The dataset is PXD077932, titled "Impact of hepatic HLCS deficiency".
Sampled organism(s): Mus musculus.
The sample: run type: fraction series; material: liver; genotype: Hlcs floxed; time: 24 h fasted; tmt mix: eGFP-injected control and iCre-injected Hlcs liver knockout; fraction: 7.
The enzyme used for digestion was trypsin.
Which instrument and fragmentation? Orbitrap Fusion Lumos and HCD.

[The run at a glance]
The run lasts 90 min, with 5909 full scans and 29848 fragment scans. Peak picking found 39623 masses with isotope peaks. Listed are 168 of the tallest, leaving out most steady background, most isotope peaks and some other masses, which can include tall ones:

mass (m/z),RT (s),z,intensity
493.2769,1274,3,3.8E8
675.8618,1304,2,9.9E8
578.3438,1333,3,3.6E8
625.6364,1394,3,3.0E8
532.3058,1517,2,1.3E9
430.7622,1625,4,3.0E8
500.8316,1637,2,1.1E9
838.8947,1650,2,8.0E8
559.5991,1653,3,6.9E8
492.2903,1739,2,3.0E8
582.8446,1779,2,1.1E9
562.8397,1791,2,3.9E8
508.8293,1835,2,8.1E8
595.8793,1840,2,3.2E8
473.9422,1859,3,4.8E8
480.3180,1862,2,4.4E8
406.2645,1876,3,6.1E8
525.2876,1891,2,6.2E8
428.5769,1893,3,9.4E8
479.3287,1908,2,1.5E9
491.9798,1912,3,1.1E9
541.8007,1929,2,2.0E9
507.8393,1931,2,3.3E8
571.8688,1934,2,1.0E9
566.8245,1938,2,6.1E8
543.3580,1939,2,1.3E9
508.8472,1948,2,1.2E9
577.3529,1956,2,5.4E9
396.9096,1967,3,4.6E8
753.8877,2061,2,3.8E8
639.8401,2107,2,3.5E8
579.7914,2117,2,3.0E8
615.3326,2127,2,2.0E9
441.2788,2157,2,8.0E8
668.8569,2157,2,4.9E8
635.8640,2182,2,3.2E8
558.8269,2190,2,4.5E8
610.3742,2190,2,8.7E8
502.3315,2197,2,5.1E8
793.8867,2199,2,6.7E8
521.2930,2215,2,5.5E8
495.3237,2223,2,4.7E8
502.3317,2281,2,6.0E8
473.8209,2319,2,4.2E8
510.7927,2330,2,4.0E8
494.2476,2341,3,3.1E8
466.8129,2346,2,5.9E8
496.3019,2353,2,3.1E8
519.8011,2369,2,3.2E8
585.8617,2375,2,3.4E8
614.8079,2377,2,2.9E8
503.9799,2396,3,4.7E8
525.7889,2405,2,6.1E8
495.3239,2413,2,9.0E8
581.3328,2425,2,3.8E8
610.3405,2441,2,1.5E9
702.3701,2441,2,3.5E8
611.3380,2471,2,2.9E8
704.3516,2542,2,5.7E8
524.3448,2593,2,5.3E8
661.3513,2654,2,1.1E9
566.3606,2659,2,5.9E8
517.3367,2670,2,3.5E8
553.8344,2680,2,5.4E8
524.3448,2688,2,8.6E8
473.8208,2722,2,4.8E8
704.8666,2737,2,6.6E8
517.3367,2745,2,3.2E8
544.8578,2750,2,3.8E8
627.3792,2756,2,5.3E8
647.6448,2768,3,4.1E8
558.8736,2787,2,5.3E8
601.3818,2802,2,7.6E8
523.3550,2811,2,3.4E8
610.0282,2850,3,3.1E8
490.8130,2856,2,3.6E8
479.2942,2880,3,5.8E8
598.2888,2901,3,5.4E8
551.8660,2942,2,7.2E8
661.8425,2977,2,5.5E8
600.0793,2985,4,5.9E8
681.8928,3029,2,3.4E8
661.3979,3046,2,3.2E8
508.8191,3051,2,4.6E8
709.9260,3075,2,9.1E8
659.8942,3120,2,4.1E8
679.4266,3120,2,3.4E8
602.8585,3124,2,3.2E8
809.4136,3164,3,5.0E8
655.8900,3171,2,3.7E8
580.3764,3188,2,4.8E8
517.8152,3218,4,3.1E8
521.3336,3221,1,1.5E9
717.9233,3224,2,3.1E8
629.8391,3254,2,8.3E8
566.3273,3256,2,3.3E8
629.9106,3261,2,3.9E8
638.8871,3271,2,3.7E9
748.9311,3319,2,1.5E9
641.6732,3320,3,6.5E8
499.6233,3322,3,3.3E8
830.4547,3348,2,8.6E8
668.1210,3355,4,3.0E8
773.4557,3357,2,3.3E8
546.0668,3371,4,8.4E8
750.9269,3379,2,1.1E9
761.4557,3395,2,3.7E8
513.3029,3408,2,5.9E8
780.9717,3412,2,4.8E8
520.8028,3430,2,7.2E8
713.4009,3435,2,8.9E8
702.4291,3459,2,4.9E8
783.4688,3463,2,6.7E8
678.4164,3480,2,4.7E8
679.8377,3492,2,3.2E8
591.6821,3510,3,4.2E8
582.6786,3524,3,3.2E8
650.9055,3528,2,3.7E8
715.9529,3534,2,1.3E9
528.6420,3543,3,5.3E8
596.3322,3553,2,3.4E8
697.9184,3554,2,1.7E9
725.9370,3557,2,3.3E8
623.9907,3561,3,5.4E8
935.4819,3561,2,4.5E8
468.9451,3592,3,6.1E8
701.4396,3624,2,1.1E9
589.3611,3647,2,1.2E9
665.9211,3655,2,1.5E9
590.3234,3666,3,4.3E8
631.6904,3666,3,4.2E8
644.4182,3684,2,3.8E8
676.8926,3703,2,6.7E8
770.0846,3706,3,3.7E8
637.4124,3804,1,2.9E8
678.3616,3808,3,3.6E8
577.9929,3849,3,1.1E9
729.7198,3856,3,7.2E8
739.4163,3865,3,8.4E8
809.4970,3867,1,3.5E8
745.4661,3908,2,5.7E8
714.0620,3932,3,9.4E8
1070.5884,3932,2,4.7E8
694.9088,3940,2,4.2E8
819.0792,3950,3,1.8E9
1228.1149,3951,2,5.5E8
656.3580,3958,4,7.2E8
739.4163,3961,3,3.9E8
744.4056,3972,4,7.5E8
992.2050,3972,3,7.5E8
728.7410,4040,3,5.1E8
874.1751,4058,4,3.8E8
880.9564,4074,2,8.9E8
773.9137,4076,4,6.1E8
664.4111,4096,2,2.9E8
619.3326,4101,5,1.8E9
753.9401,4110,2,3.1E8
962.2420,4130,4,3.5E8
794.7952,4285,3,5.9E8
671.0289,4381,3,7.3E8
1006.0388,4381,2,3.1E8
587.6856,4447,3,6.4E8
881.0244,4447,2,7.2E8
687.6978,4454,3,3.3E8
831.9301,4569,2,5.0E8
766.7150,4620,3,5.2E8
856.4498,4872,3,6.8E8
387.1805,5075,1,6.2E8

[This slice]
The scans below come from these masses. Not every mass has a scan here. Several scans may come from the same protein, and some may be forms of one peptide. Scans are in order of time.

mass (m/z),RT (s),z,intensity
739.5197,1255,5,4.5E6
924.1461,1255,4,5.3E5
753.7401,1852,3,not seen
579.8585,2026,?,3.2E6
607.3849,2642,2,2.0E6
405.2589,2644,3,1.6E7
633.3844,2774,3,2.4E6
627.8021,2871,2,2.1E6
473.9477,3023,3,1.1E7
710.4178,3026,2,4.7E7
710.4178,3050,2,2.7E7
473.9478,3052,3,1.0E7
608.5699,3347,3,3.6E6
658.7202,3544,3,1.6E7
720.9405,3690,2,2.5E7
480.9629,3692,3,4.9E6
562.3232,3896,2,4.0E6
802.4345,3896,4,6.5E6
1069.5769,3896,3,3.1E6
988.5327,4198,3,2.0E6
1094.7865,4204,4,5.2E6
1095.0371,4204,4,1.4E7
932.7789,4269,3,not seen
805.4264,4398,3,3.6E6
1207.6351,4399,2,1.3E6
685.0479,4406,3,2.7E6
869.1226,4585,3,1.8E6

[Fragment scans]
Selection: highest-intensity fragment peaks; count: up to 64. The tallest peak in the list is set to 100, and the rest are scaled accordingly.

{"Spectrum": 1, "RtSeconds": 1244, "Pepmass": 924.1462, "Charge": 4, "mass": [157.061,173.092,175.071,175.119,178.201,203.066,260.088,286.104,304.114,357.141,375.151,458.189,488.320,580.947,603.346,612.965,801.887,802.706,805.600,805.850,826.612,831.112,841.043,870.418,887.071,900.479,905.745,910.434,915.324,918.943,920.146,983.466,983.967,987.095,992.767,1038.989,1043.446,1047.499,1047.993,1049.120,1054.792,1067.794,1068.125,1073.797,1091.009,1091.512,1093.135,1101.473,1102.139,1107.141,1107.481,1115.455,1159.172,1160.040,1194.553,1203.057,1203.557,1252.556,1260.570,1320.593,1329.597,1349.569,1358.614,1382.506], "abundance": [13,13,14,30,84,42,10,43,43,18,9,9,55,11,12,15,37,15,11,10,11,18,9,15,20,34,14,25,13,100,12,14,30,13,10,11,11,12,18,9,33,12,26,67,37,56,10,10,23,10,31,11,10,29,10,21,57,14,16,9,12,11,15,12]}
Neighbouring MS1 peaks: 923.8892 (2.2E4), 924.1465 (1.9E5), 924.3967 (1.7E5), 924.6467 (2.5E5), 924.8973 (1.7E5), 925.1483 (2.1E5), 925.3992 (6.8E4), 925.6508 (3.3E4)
Peak assignments:
175.119 y1
488.320 y4
603.346 y5
900.479 y8
801.887 y14++
870.418 y15++
918.943 y16++
612.965 y16+++
983.466 y17++
1047.499 y18++
1091.009 y19++
1203.057 y21++
1260.570 y22++
1107.141 y30+++
203.066 b2
304.114 b3
375.151 b4
910.434 y16-NH3++
1038.989 y18-NH3++
1194.553 y21-NH3++
1320.593 y23-NH3++
286.104 b3-H2O
357.141 b4-H2O
458.189 b5-H2O
175.071 a2
173.092 internal-TA
983.967 y17++ 13C
1047.993 y18++ 13C
1091.512 y19++ 13C
1107.481 y30+++ 13C
1203.557 y21++ 13C
Candidate peptides: {"SDTATGGEC(+57.02)TGHDSHSQEPHGC(+57.02)SNQRPAEDLTVR": 0.90}
From: UBX domain-containing protein 4 (Ubxn4, Q8VCH8)

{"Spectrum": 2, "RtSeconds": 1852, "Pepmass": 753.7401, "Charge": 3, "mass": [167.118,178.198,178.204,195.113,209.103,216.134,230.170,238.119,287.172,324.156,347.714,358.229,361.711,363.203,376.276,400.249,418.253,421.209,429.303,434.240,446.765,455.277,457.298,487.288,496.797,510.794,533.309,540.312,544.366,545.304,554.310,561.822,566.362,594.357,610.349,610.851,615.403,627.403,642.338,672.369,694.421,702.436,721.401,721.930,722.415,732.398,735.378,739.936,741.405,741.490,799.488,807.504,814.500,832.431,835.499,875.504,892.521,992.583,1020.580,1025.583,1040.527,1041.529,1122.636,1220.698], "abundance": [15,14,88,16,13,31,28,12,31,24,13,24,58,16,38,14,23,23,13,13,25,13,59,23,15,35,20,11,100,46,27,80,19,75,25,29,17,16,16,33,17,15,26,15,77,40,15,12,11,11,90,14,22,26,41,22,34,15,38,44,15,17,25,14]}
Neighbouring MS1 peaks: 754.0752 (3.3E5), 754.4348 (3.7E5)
Peak assignments:
376.276 y1
544.366 y3
615.403 y4
702.436 y5
799.488 y6
400.249 y6++
1025.583 y8
1122.636 y9
561.822 y9++
610.349 y10++
209.103 b2
642.338 b7
741.405 b8
1040.527 b11
429.303 y2-H2O
324.156 internal-PPE
363.203 internal-APPP
421.209 internal-PPPE
434.240 internal-PPPAA
533.309 internal-PPPAAV
230.170 whole tag
610.851 y10++ 13C
1041.529 b11 13C
Candidate peptides: {"HAPPPAAVNGQPPPEPSAPAK(+229.16)": 0.99}
From: La-related protein 1 (Larp1, Q6ZQ58)

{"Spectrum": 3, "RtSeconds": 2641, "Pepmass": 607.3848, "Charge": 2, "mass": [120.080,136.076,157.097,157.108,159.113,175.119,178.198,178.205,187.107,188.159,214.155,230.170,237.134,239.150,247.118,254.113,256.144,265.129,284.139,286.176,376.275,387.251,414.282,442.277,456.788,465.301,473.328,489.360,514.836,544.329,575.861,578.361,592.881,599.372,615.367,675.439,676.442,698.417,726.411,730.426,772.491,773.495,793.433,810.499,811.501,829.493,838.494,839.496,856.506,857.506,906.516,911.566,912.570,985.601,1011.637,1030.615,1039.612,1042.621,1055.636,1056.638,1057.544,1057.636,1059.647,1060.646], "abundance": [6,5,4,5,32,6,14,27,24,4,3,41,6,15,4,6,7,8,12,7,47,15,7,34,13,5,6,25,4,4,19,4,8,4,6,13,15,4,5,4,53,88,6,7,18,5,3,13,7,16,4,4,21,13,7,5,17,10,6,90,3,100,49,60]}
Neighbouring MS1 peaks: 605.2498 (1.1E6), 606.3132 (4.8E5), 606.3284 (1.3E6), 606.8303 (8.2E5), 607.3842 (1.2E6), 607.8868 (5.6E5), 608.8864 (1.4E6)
Peak assignments:
376.275 y1
489.360 y2
675.439 y3
772.491 y4
187.107 b2
286.176 b3
442.277 b4
838.494 b7
911.566 y5-NH3
159.113 a2
414.282 a4
810.499 a7
230.170 whole tag
Candidate peptides: {"SVVRPWIK(+229.16)": 0.99}
From: Histidine ammonia-lyase (Hal, P35492)

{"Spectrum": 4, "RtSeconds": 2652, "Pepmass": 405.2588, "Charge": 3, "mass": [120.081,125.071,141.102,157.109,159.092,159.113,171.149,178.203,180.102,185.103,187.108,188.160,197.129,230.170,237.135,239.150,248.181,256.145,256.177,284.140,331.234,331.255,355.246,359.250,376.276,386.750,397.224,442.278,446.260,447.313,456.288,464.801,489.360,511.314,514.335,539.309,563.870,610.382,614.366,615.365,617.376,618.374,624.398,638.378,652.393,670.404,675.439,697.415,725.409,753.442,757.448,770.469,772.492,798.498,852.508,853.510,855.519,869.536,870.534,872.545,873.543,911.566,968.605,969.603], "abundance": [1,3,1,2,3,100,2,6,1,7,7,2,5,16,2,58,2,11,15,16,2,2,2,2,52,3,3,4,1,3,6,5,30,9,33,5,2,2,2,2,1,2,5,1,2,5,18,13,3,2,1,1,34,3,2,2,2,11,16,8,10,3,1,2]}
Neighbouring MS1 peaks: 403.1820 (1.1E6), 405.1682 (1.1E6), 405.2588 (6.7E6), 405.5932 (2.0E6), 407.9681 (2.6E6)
Same neutral mass as scan 3, in a different charge state and at about the same time. Shared peaks include that scan's b2, b4, y1, y2, y3 and y4.
Peak assignments:
376.276 y1
489.360 y2
675.439 y3
772.492 y4
386.750 y4++
464.801 y5++
514.335 y6++
563.870 y7++
187.108 b2
442.278 b4
725.409 b6
359.250 y1-NH3
911.566 y5-NH3
456.288 y5-NH3++
159.113 a2
697.415 a6
256.145 internal-PW-CO
256.177 internal-VR
284.140 internal-PW
355.246 internal-VVR
397.224 internal-PWI
539.309 internal-VRPW
159.092 imm. W
230.170 whole tag
Candidate peptides: {"SVVRPWIK(+229.16)": 0.99}
From: Histidine ammonia-lyase (Hal, P35492)

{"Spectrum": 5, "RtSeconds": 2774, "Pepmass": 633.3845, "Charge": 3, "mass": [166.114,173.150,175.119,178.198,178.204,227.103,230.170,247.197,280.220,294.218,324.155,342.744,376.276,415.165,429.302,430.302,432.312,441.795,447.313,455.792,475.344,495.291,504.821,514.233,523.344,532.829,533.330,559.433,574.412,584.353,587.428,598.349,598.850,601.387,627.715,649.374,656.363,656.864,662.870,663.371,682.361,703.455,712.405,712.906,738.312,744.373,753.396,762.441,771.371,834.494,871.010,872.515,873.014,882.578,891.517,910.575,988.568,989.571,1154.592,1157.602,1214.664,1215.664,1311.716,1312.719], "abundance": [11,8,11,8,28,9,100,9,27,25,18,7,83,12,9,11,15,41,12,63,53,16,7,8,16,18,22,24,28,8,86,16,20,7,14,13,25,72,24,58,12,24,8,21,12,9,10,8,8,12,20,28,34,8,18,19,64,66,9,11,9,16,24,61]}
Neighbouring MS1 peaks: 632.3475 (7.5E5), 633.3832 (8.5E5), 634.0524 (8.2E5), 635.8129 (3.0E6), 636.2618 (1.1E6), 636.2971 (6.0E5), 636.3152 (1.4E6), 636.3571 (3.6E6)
Peak assignments:
376.276 y1
475.344 y2
574.412 y3
703.455 y4
834.494 y5
891.517 y6
988.568 y7
1214.664 y9
1311.716 y10
656.363 y10++
587.428 b1
294.218 b1++
342.744 b2++
910.575 b4
455.792 b4++
532.829 b6++
598.349 b7++
662.870 b8++
712.405 b9++
559.433 a1
882.578 a4
627.715 p-NH3+++
227.103 internal-PE
324.155 internal-PPE
415.165 internal-EPGM
514.233 internal-PGMEV
230.170 whole tag
533.330 b6++ 13C
598.850 b7++ 13C
989.571 y7 13C
Candidate peptides: {"(+229.16)-K(+229.16)PPEPGMEVVK(+229.16)": 0.99}
From: Phosphoribosylformylglycinamidine synthase (Pfas, Q5SUR0)

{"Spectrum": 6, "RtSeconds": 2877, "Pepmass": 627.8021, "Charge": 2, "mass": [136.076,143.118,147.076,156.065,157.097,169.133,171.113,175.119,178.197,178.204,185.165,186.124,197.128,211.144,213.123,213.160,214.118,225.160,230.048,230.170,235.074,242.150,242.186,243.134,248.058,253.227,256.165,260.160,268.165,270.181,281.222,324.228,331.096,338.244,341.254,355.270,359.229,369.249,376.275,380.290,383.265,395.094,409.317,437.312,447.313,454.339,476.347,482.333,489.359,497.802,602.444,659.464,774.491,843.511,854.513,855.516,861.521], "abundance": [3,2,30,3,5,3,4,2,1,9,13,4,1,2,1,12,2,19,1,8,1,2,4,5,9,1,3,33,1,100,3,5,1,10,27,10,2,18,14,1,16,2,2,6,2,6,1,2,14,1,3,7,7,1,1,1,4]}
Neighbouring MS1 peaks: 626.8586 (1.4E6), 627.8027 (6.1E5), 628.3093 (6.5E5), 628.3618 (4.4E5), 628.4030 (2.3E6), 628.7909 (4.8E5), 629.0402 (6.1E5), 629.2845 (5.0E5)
Peak assignments: none
Candidate peptides: unassigned

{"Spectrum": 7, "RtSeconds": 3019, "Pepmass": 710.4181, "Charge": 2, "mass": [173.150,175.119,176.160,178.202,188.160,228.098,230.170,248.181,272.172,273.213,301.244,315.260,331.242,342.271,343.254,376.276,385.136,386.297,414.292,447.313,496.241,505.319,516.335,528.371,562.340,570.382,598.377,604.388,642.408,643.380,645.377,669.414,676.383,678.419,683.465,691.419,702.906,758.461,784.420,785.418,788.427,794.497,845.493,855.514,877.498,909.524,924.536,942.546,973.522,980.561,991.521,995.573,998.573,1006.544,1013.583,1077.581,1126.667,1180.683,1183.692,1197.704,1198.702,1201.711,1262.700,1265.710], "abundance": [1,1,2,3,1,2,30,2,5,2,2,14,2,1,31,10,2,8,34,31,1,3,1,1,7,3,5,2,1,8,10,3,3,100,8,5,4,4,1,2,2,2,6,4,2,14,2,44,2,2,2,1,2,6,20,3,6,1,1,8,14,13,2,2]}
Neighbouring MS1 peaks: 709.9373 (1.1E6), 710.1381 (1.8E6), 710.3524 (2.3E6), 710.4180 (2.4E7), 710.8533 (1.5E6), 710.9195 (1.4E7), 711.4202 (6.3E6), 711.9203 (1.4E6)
Peak assignments:
376.276 y1
447.313 y2
562.340 y3
1006.544 y7
1077.581 y8
343.254 b1
414.292 b2
598.377 b4
973.522 b7
645.377 y4-CH4SO
758.461 y5-CH4SO
845.493 y6-CH4SO
942.546 y7-CH4SO
1013.583 y8-CH4SO
794.497 b6-CH4SO
909.524 b7-CH4SO
980.561 b8-CH4SO
315.260 a1
386.297 a2
570.382 a4
678.419 p-CH4SO++
230.170 whole tag
Candidate peptides: {"(+229.16)-LAPSLM(+15.99)DAK(+229.16)": 0.99}
From: Glycine N-acyltransferase-like protein Keg1 (Keg1, Q9DCY0)

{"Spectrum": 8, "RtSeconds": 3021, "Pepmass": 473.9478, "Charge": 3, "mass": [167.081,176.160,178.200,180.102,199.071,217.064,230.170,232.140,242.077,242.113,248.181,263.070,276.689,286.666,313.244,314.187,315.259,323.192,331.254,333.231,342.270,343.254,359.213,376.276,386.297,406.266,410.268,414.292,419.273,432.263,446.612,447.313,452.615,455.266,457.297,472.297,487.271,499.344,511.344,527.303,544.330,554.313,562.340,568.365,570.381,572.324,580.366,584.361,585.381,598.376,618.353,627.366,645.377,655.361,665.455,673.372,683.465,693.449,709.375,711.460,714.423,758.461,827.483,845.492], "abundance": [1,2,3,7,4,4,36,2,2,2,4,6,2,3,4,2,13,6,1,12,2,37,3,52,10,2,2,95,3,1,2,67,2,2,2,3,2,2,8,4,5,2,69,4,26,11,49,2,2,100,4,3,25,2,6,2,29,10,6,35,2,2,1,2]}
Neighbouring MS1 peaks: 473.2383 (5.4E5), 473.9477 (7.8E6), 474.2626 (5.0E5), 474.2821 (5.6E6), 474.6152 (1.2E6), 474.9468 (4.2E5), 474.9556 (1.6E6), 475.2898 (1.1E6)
The same neutral mass as scan 7, in a different charge state and at about the same time. Recurring here: scan 7's b1, b2, b4, y1, y2 and y3.
Peak assignments:
376.276 y1
447.313 y2
562.340 y3
709.375 y4
343.254 b1
414.292 b2
511.344 b3
598.376 b4
711.460 b5
544.330 y3-H2O
645.377 y4-CH4SO
758.461 y5-CH4SO
845.492 y6-CH4SO
580.366 b4-H2O
693.449 b5-H2O
315.259 a1
386.297 a2
570.381 a4
683.465 a5
452.615 p-CH4SO+++
263.070 internal-M(+15.99)D
230.170 whole tag
Candidate peptides: {"(+229.16)-LAPSLM(+15.99)DAK(+229.16)": 0.99}
From: Glycine N-acyltransferase-like protein Keg1 (Keg1, Q9DCY0)

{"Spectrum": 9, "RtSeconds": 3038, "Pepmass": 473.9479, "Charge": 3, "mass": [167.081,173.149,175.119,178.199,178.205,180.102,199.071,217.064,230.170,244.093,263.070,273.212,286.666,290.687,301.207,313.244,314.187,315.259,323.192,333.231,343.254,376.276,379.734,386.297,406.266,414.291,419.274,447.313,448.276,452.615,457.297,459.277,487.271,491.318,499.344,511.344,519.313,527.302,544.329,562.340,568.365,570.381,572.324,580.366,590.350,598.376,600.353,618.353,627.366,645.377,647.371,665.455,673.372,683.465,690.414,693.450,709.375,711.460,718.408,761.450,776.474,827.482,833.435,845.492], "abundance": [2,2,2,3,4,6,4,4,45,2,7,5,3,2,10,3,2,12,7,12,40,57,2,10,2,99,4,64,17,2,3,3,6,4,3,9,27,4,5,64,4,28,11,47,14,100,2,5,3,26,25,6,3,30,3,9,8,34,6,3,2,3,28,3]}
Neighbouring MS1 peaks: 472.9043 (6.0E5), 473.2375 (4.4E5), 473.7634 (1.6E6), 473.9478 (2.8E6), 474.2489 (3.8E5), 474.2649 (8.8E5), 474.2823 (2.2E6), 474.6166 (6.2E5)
Same neutral mass as scan 7, in a different charge state and at about the same time. Shared peaks include scan 7's b1, b2, b4, y1, y2 and y3.
Peak assignments:
376.276 y1
447.313 y2
562.340 y3
709.375 y4
343.254 b1
414.291 b2
511.344 b3
598.376 b4
711.460 b5
544.329 y3-H2O
645.377 y4-CH4SO
845.492 y6-CH4SO
580.366 b4-H2O
693.450 b5-H2O
315.259 a1
386.297 a2
570.381 a4
683.465 a5
452.615 p-CH4SO+++
263.070 internal-M(+15.99)D
230.170 whole tag
Candidate peptides: {"(+229.16)-LAPSLM(+15.99)DAK(+229.16)": 0.99}
From: Glycine N-acyltransferase-like protein Keg1 (Keg1, Q9DCY0)

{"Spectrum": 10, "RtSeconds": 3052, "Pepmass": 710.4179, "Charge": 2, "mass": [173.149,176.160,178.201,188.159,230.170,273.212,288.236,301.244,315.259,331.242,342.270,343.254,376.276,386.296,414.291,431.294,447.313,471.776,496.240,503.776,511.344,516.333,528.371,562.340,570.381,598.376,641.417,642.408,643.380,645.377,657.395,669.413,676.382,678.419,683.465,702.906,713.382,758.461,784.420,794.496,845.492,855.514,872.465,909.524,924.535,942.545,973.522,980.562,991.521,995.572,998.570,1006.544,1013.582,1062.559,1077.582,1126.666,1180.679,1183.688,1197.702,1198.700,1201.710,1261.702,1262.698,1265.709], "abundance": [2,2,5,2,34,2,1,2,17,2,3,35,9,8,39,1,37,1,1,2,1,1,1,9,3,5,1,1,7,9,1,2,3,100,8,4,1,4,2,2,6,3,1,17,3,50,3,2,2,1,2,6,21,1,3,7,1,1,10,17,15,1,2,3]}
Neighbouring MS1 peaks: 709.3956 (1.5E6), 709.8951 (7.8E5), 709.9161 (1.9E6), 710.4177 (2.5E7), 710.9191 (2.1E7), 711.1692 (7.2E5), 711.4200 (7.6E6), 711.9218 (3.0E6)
The same neutral mass as scan 8, in a different charge state. Recurring here: that scan's b1, b2, b3, b4, y1, y2 and y3.
Peak assignments:
376.276 y1
447.313 y2
562.340 y3
1006.544 y7
503.776 y7++
1077.582 y8
343.254 b1
414.291 b2
511.344 b3
598.376 b4
973.522 b7
645.377 y4-CH4SO
758.461 y5-CH4SO
845.492 y6-CH4SO
942.545 y7-CH4SO
471.776 y7-CH4SO++
1013.582 y8-CH4SO
794.496 b6-CH4SO
909.524 b7-CH4SO
980.562 b8-CH4SO
315.259 a1
386.296 a2
570.381 a4
678.419 p-CH4SO++
230.170 whole tag
Candidate peptides: {"(+229.16)-LAPSLM(+15.99)DAK(+229.16)": 0.99}
From: Glycine N-acyltransferase-like protein Keg1 (Keg1, Q9DCY0)

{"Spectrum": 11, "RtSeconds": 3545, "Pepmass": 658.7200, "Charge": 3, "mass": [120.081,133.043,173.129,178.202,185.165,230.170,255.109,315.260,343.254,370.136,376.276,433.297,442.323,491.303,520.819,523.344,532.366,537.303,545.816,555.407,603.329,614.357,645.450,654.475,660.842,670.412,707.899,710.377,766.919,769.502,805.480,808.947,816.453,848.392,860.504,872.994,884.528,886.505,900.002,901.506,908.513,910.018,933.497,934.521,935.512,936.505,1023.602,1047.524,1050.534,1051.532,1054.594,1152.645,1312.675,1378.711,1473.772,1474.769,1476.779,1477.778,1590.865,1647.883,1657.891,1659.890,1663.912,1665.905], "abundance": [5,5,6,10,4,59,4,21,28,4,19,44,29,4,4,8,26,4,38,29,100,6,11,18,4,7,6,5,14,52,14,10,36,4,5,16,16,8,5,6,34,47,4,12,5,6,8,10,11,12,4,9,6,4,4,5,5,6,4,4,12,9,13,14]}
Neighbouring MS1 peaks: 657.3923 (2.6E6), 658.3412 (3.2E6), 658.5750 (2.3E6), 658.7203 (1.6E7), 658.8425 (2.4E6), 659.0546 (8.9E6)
Peak assignments:
376.276 y1
433.297 y2
532.366 y3
645.450 y4
805.480 y5
934.521 y6
545.816 y7++
603.329 y8++
660.842 y9++
710.377 y10++
766.919 y11++
816.453 y12++
343.254 b1
442.323 b2
555.407 b3
654.475 b4
769.502 b5
884.528 b6
520.819 b7++
537.303 y7-NH3++
1023.602 b7-NH3
1152.645 b8-NH3
1312.675 b9-NH3
315.260 a1
133.043 imm. C(cam)
230.170 whole tag
Candidate peptides: {"(+229.16)-IVLVDDREC(+57.02)LVGK(+229.16)": 0.99}
From: Phosphoribosylformylglycinamidine synthase (Pfas, Q5SUR0)

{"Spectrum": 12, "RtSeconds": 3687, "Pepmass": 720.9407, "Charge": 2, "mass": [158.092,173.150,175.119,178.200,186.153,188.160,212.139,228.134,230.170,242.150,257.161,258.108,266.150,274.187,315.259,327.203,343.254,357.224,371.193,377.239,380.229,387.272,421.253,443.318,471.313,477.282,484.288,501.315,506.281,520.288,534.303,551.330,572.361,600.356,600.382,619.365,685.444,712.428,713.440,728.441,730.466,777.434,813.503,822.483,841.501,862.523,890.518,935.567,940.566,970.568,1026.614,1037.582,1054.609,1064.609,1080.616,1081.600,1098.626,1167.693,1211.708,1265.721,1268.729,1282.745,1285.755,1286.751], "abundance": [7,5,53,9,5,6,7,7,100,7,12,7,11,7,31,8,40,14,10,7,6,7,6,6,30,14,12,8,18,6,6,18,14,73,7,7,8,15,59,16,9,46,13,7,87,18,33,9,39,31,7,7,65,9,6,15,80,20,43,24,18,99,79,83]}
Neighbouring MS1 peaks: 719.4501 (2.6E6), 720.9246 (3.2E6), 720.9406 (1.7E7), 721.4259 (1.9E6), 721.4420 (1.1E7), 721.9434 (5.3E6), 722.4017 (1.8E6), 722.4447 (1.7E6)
Peak assignments:
175.119 y1
274.187 y2
387.272 y3
501.315 y4
600.382 y5
728.441 y6
970.568 y8
1098.626 y9
343.254 b1
471.313 b2
600.356 b3
713.440 b4
841.501 b5
940.566 b6
1054.609 b7
1167.693 b8
158.092 y1-NH3
257.161 y2-NH3
484.288 y4-NH3
1080.616 y9-H2O
1081.600 y9-NH3
1037.582 b7-NH3
315.259 a1
443.318 a2
572.361 a3
685.444 a4
813.503 a5
1026.614 a7
712.428 p-NH3++
228.134 internal-QV
242.150 internal-LQ
258.108 internal-QE
327.203 internal-VNL
371.193 internal-QEL
230.170 whole tag
Candidate peptides: {"(+229.16)-LQELQVNLVR": 0.99}
From: Histidine ammonia-lyase (Hal, P35492)

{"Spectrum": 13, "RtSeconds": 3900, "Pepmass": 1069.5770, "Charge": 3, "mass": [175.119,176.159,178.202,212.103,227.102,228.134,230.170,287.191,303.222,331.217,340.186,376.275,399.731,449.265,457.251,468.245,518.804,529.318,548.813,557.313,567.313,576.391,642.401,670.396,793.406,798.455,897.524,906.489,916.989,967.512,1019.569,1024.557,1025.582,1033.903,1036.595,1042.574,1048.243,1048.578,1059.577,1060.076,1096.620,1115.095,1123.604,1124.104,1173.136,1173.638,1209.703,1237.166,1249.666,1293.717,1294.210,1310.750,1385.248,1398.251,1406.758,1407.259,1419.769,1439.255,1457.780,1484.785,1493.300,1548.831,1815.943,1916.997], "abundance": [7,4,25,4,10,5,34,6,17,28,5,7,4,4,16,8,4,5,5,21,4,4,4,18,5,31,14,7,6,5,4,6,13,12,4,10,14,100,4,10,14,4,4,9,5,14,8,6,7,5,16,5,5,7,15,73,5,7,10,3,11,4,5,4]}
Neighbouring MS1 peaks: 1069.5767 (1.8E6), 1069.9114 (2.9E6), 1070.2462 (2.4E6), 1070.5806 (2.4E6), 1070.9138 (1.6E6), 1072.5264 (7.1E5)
Peak assignments:
175.119 y1
457.251 y4
331.217 b1
557.313 b3
670.396 b4
798.455 b5
897.524 b6
1025.582 b7
1096.620 b8
1209.703 b9
1310.750 b10
1036.595 y9-CH4SO
1293.717 b10-NH3
303.222 a1
529.318 a3
642.401 a4
1048.243 p-CH4SO+++
340.186 internal-PEI
468.245 internal-PEIQ
567.313 internal-PEIQV
230.170 whole tag
Candidate peptides: {"(+229.16)-TPEIQVQALTGPNQGITEILM(+15.99)NRPNAR": 0.90}
From: Enoyl-CoA hydratase domain-containing protein 2, mitochondrial (Echdc2, Q3TLP5)

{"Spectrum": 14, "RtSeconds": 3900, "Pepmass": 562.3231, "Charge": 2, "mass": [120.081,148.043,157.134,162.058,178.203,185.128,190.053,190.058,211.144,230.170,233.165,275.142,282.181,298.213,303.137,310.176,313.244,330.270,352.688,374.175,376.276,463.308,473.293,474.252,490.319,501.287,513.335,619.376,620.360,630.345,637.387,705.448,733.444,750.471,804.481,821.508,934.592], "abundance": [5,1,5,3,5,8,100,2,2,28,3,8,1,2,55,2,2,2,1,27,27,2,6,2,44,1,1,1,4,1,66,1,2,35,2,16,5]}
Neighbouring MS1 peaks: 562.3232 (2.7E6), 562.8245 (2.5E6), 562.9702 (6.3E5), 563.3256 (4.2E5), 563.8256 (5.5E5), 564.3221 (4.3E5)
Peak assignments:
376.276 y1
490.319 y2
637.387 y3
750.471 y4
821.508 y5
934.592 y6
190.053 b1
303.137 b2
374.175 b3
473.293 y2-NH3
619.376 y3-H2O
620.360 y3-NH3
733.444 y4-NH3
804.481 y5-NH3
310.176 b3-CH4SO
162.058 a1
275.142 a2
157.134 internal-IA-CO
185.128 internal-IA
298.213 internal-IAL
120.081 imm. F
230.170 whole tag
Candidate peptides: {"(+42.01)-M(+15.99)IALFNK(+229.16)": 0.99}
From: ADP-ribosylation factor-like protein 8A (Arl8a, Q8VEH3)

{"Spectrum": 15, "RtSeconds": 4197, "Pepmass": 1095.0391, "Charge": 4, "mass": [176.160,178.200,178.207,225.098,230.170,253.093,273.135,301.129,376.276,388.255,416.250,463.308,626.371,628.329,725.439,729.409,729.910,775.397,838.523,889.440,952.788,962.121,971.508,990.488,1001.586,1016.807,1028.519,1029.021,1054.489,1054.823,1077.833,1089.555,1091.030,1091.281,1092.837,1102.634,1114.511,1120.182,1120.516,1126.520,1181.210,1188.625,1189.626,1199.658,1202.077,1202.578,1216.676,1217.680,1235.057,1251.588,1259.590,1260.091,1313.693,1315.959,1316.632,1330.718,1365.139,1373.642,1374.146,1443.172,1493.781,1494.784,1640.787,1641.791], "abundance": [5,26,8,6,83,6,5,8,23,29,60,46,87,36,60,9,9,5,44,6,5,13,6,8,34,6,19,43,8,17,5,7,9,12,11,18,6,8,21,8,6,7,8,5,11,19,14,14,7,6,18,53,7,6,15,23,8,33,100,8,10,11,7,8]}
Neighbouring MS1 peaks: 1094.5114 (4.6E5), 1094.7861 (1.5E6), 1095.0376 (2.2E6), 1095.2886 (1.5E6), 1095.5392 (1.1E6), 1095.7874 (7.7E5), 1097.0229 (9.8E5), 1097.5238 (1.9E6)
Peak assignments:
376.276 y1
463.308 y2
626.371 y3
725.439 y4
838.523 y5
1001.586 y6
1102.634 y7
1216.676 y8
1330.718 y9
1493.781 y10
416.250 b1
628.329 b3
775.397 b4
889.440 b5
990.488 b6
1089.555 b7
1188.625 b8
729.409 b10++
1028.519 b15++
1202.077 b18++
1259.590 b19++
1373.642 b21++
1199.658 y8-NH3
1313.693 y9-NH3
1365.139 b21-NH3++
388.255 a1
225.098 internal-DH-CO
253.093 internal-DH
273.135 internal-HY-CO
301.129 internal-HY
230.170 whole tag
729.910 b10++ 13C
1029.021 b15++ 13C
1189.626 b8 13C
1202.578 b18++ 13C
1217.680 y8 13C
1260.091 b19++ 13C
1374.146 b21++ 13C
1494.784 y10 13C
Candidate peptides: {"(+229.16)-WPDFNTVVIRPQEEDMTDDLDHYNNTYLVYSK(+229.16) via the M+1 peak": 0.99}
From: Glycine N-acyltransferase-like protein Keg1 (Keg1, Q9DCY0)

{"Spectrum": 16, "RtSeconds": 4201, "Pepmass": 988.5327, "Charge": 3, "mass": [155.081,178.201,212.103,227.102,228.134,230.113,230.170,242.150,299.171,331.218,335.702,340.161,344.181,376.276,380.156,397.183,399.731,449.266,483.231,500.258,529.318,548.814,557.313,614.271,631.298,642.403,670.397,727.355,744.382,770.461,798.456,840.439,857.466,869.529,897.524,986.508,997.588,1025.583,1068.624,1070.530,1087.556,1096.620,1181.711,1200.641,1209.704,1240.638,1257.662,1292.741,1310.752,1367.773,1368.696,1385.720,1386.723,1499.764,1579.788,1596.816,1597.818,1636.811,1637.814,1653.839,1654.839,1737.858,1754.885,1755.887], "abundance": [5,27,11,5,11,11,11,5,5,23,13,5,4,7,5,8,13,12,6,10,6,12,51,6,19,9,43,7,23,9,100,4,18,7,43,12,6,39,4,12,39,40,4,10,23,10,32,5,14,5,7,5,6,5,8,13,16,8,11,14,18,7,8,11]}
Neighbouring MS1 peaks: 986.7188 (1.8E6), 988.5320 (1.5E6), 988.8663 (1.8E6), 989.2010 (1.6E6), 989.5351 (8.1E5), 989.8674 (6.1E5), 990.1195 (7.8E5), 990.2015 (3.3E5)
Compared with scan 13, this peptide measures about 243.13 Da lighter. Shared peaks include that scan's b3, b4, b5, b6, b7, b8, b9 and b10.
Peak assignments:
230.113 y2
500.258 y4
631.298 y5
744.382 y6
857.466 y7
986.508 y8
1087.556 y9
1200.641 y10
1257.662 y11
1385.720 y12
1499.764 y13
1596.816 y14
1653.839 y15
1754.885 y16
331.218 b1
557.313 b3
670.397 b4
798.456 b5
897.524 b6
1025.583 b7
1096.620 b8
1209.704 b9
1310.752 b10
1367.773 b11
212.103 y2-H2O
483.231 y4-NH3
614.271 y5-NH3
727.355 y6-NH3
840.439 y7-NH3
1070.530 y9-NH3
1240.638 y11-NH3
1368.696 y12-NH3
1579.788 y14-NH3
1636.811 y15-NH3
1737.858 y16-NH3
1292.741 b10-H2O
529.318 a3
642.403 a4
770.461 a5
869.529 a6
997.588 a7
1068.624 a8
1181.711 a9
155.081 internal-GP
227.102 internal-PE
228.134 internal-QV
242.150 internal-IQ
299.171 internal-VQA
340.161 internal-PNQ
344.181 internal-ITE
397.183 internal-GPNQ
230.170 whole tag
1386.723 y12 13C
1597.818 y14 13C
1637.814 y15-NH3 13C
1654.839 y15 13C
1755.887 y16 13C
Candidate peptides: {"(+229.16)-TPEIQVQALTGPNQGITEILMNRPN": 0.99}
From: Enoyl-CoA hydratase domain-containing protein 2, mitochondrial (Echdc2, Q3TLP5)

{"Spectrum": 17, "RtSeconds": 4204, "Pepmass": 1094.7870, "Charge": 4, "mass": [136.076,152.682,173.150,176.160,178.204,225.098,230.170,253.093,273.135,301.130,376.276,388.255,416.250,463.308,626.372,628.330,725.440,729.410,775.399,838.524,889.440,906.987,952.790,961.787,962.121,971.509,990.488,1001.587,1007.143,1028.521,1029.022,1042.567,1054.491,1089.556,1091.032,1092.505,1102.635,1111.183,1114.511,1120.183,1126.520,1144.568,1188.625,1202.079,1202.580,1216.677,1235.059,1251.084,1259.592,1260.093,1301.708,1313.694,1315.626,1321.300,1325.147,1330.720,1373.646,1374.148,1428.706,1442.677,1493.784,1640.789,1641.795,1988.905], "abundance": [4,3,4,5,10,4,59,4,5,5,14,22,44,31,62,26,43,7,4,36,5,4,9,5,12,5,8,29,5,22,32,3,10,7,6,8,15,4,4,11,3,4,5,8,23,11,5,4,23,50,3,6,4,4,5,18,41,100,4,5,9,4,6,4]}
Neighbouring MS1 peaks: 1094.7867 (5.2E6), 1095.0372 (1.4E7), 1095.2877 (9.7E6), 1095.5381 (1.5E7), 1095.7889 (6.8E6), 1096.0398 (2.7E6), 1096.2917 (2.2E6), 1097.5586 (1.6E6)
Peak assignments:
376.276 y1
463.308 y2
626.372 y3
725.440 y4
838.524 y5
1001.587 y6
1102.635 y7
1216.677 y8
1330.720 y9
1493.784 y10
416.250 b1
628.330 b3
775.399 b4
889.440 b5
990.488 b6
1089.556 b7
1188.625 b8
1301.708 b9
729.410 b10++
1028.521 b15++
1144.568 b17++
1202.079 b18++
1259.592 b19++
1373.646 b21++
961.787 b22+++
1313.694 y9-NH3
1251.084 b19-NH3++
388.255 a1
225.098 internal-DH-CO
253.093 internal-DH
273.135 internal-HY-CO
301.130 internal-HY
136.076 imm. Y
230.170 whole tag
962.121 b22+++ 13C
1029.022 b15++ 13C
1202.580 b18++ 13C
1260.093 b19++ 13C
1374.148 b21++ 13C
Candidate peptides: {"(+229.16)-WPDFNTVVIRPQEEDMTDDLDHYNNTYLVYSK(+229.16)": 0.99}
From: Glycine N-acyltransferase-like protein Keg1 (Keg1, Q9DCY0)

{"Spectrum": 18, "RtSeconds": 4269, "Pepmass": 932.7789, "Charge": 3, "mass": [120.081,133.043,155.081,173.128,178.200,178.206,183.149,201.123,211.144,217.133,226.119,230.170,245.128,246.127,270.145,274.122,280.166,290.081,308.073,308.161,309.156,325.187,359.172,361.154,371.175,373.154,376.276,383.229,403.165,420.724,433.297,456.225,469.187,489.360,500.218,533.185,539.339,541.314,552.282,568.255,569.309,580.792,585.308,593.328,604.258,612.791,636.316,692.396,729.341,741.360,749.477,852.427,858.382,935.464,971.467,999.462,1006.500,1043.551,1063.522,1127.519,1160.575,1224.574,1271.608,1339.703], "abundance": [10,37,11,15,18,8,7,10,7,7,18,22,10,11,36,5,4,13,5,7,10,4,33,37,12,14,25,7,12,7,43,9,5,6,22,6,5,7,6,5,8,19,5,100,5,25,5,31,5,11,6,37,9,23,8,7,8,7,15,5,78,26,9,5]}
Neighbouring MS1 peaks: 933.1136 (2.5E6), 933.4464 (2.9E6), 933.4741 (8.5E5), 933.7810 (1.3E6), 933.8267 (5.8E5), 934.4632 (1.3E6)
Peak assignments:
376.276 y1
433.297 y2
593.328 y3
692.396 y4
852.427 y5
999.462 y6
1127.519 y8
1224.574 y9
612.791 y9++
201.123 b2
361.154 b3
935.464 y6-CH4SO
1006.500 y7-CH4SO
1063.522 y8-CH4SO
1160.575 y9-CH4SO
580.792 y9-CH4SO++
456.225 b4-H2O
173.128 a2
226.119 internal-PGA
325.187 internal-NPL
359.172 internal-PFN
371.175 internal-C(+57.02)IP
373.154 internal-PGAM(+15.99)
403.165 internal-LC(+57.02)E
500.218 internal-PLC(+57.02)E
533.185 internal-PGAM(+15.99)C(+57.02)
569.309 internal-PFNPL
729.341 internal-PFNPLC(+57.02)
741.360 internal-PLC(+57.02)ELQ
120.081 imm. F
133.043 imm. C(cam)
230.170 whole tag
Candidate peptides: {"SLC(+57.02)IPFNPLC(+57.02)ELQPGAM(+15.99)C(+57.02)VC(+57.02)GK(+229.16)": 0.90}
From: Bifunctional glutamate/proline--tRNA ligase (Eprs1, Q8CGC7)

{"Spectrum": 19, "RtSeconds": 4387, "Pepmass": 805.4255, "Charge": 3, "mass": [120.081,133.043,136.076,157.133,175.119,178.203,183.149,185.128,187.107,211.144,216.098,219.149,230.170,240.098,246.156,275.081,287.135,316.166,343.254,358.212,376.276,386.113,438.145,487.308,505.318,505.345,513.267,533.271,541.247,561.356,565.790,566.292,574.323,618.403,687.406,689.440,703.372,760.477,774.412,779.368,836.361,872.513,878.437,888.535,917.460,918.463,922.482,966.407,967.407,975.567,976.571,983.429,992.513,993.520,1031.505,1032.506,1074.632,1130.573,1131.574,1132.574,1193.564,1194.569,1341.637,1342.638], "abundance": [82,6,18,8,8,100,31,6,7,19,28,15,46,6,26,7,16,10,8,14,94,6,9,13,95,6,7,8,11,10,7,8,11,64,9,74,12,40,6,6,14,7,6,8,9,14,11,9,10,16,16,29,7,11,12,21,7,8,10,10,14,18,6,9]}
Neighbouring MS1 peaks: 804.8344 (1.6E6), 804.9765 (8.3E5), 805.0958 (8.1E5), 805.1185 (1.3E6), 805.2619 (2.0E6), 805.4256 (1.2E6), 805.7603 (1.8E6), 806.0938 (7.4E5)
Peak assignments:
376.276 y1
505.318 y2
618.403 y3
689.440 y4
760.477 y5
888.535 y6
975.567 y7
1074.632 y8
513.267 b5
836.361 b7
983.429 b8
1193.564 b10
487.308 y2-H2O
966.407 b8-NH3
157.133 internal-AL-CO
183.149 internal-PI-CO
185.128 internal-AL
187.107 internal-VS
211.144 internal-PI
216.098 internal-SQ
275.081 internal-NC(+57.02)
287.135 internal-SQA
358.212 internal-FPI
438.145 internal-NC(+57.02)Y
120.081 imm. F
133.043 imm. C(cam)
136.076 imm. Y
230.170 whole tag
967.407 b8-NH3 13C
976.571 y7 13C
1194.569 b10 13C
Candidate peptides: {"LGVENC(+57.02)YFPIFVSQAALEK(+229.16)": 0.99}
From: Bifunctional glutamate/proline--tRNA ligase (Eprs1, Q8CGC7)

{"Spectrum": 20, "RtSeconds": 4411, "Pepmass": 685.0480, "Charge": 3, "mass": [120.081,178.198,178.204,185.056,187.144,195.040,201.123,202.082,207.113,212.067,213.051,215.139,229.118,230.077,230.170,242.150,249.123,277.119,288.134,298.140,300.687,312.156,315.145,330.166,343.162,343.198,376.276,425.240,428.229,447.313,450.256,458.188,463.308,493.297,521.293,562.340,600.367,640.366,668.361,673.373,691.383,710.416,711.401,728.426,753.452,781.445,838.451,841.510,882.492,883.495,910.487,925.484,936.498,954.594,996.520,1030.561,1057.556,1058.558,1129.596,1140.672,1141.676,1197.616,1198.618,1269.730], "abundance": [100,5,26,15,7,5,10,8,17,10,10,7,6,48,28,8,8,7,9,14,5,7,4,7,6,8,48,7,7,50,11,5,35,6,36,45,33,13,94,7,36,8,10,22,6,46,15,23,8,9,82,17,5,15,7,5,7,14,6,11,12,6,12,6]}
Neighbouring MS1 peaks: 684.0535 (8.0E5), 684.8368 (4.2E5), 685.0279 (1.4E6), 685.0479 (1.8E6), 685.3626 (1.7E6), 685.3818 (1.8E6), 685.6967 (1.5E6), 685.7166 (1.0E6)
Peak assignments:
376.276 y1
463.308 y2
600.367 y3
300.687 y3++
728.426 y4
841.510 y5
954.594 y6
1140.672 y7
230.077 b2
343.162 b3
458.188 b4
710.416 y4-H2O
711.401 y4-NH3
212.067 b2-H2O
213.051 b2-NH3
202.082 a2
312.156 internal-DIT-H2O
330.166 internal-DIT
343.198 internal-TLQ
428.229 internal-LQW
230.170 whole tag
1141.676 y7 13C
Candidate peptides: {"DNIDITLQWLIQHSK(+229.16)": 0.99}
From: ADP-ribosylation factor-like protein 8A (Arl8a, Q8VEH3) (or a close relative)

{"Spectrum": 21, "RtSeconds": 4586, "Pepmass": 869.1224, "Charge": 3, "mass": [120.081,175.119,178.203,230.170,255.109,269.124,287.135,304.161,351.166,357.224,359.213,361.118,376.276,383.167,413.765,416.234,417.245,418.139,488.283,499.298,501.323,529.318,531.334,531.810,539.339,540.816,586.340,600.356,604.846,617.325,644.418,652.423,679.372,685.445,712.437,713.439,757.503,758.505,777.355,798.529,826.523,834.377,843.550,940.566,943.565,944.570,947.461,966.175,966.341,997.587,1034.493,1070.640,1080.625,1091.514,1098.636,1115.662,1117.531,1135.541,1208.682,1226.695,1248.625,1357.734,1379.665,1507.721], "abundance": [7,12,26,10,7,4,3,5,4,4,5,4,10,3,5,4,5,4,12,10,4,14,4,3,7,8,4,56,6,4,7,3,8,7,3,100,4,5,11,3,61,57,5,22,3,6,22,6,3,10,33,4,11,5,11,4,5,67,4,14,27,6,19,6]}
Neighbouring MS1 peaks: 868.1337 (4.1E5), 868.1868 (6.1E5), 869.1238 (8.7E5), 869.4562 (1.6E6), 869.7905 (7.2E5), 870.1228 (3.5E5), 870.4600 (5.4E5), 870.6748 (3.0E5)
Peak assignments:
175.119 y1
304.161 y2
417.245 y3
488.283 y4
617.325 y5
777.355 y6
834.377 y7
947.461 y8
1034.493 y9
1135.541 y10
1248.625 y11
1379.665 y12
1507.721 y13
359.213 b1
416.234 b2
529.318 b3
600.356 b4
713.439 b5
826.523 b6
940.566 b7
997.587 b8
1098.636 b9
1226.695 b10
1357.734 b11
287.135 y2-NH3
1117.531 y10-H2O
1080.625 b9-H2O
1208.682 b10-H2O
501.323 a3
685.445 a5
798.529 a6
1070.640 a9
361.118 internal-C(+57.02)EA
418.139 internal-GC(+57.02)EA
230.170 whole tag
Candidate peptides: {"(+229.16)-EGLALINGTQMITSLGC(+57.02)EALER": 0.99}
From: Histidine ammonia-lyase (Hal, P35492)

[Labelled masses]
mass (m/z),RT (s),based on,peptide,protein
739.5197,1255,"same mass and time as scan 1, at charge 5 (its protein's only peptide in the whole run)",SDTATGGEC(+57.02)TGHDSHSQEPHGC(+57.02)SNQRPAEDLTVR,Ubxn4 (rests on one peptide)
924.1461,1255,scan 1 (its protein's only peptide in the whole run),SDTATGGEC(+57.02)TGHDSHSQEPHGC(+57.02)SNQRPAEDLTVR,Ubxn4 (rests on one peptide)
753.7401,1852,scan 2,HAPPPAAVNGQPPPEPSAPAK(+229.16),Larp1
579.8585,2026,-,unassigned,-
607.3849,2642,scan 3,SVVRPWIK(+229.16),Hal
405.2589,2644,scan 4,SVVRPWIK(+229.16),Hal
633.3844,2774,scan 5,(+229.16)-K(+229.16)PPEPGMEVVK(+229.16),Pfas
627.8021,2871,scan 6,unassigned,-
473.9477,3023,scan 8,(+229.16)-LAPSLM(+15.99)DAK(+229.16),Keg1
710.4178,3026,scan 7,(+229.16)-LAPSLM(+15.99)DAK(+229.16),Keg1
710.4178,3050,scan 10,(+229.16)-LAPSLM(+15.99)DAK(+229.16),Keg1
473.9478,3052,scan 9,(+229.16)-LAPSLM(+15.99)DAK(+229.16),Keg1
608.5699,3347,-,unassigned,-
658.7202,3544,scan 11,(+229.16)-IVLVDDREC(+57.02)LVGK(+229.16),Pfas
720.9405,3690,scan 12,(+229.16)-LQELQVNLVR,Hal
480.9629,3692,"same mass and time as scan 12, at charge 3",(+229.16)-LQELQVNLVR,Hal
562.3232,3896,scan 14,(+42.01)-M(+15.99)IALFNK(+229.16),Arl8a
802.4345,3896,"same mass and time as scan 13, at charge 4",(+229.16)-TPEIQVQALTGPNQGITEILM(+15.99)NRPNAR,Echdc2
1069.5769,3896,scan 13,(+229.16)-TPEIQVQALTGPNQGITEILM(+15.99)NRPNAR,Echdc2
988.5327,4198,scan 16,(+229.16)-TPEIQVQALTGPNQGITEILMNRPN,Echdc2
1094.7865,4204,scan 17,(+229.16)-WPDFNTVVIRPQEEDMTDDLDHYNNTYLVYSK(+229.16),Keg1
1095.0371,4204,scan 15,(+229.16)-WPDFNTVVIRPQEEDMTDDLDHYNNTYLVYSK(+229.16) via the M+1 peak,Keg1
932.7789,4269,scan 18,SLC(+57.02)IPFNPLC(+57.02)ELQPGAM(+15.99)C(+57.02)VC(+57.02)GK(+229.16),Eprs1
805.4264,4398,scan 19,LGVENC(+57.02)YFPIFVSQAALEK(+229.16),Eprs1
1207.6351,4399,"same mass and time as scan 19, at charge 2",LGVENC(+57.02)YFPIFVSQAALEK(+229.16),Eprs1
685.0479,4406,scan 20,DNIDITLQWLIQHSK(+229.16),Arl8a (or a close relative)
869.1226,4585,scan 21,(+229.16)-EGLALINGTQMITSLGC(+57.02)EALER,Hal

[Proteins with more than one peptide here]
- Scans 3, 4, 12 and 21: 3 peptides of Histidine ammonia-lyase (Hal, P35492). These scans cover residues 183-192, 301-322 and 585-592 of its 657 residues.
- Scans 5 and 11: 2 peptides of Phosphoribosylformylglycinamidine synthase (Pfas, Q5SUR0). These scans cover residues 441-451 and 598-610 of its 1337 residues.
- Scans 7, 8, 9, 10, 15 and 17: 2 peptides of Glycine N-acyltransferase-like protein Keg1 (Keg1, Q9DCY0). These scans cover residues 49-80 and 142-150 of its 295 residues.
- Scans 13 and 16: 2 peptides of Enoyl-CoA hydratase domain-containing protein 2, mitochondrial (Echdc2, Q3TLP5). These scans cover residues 31-57 of its 296 residues.
- Scans 14 and 20: 2 peptides of ADP-ribosylation factor-like protein 8A (Arl8a, Q8VEH3). These scans cover residues 1-7 and 168-182 of its 186 residues. 1 of the peptides could also come from a close relative.
- Scans 18 and 19: 2 peptides of Bifunctional glutamate/proline--tRNA ligase (Eprs1, Q8CGC7). These scans cover residues 1071-1089 and 1478-1499 of its 1512 residues.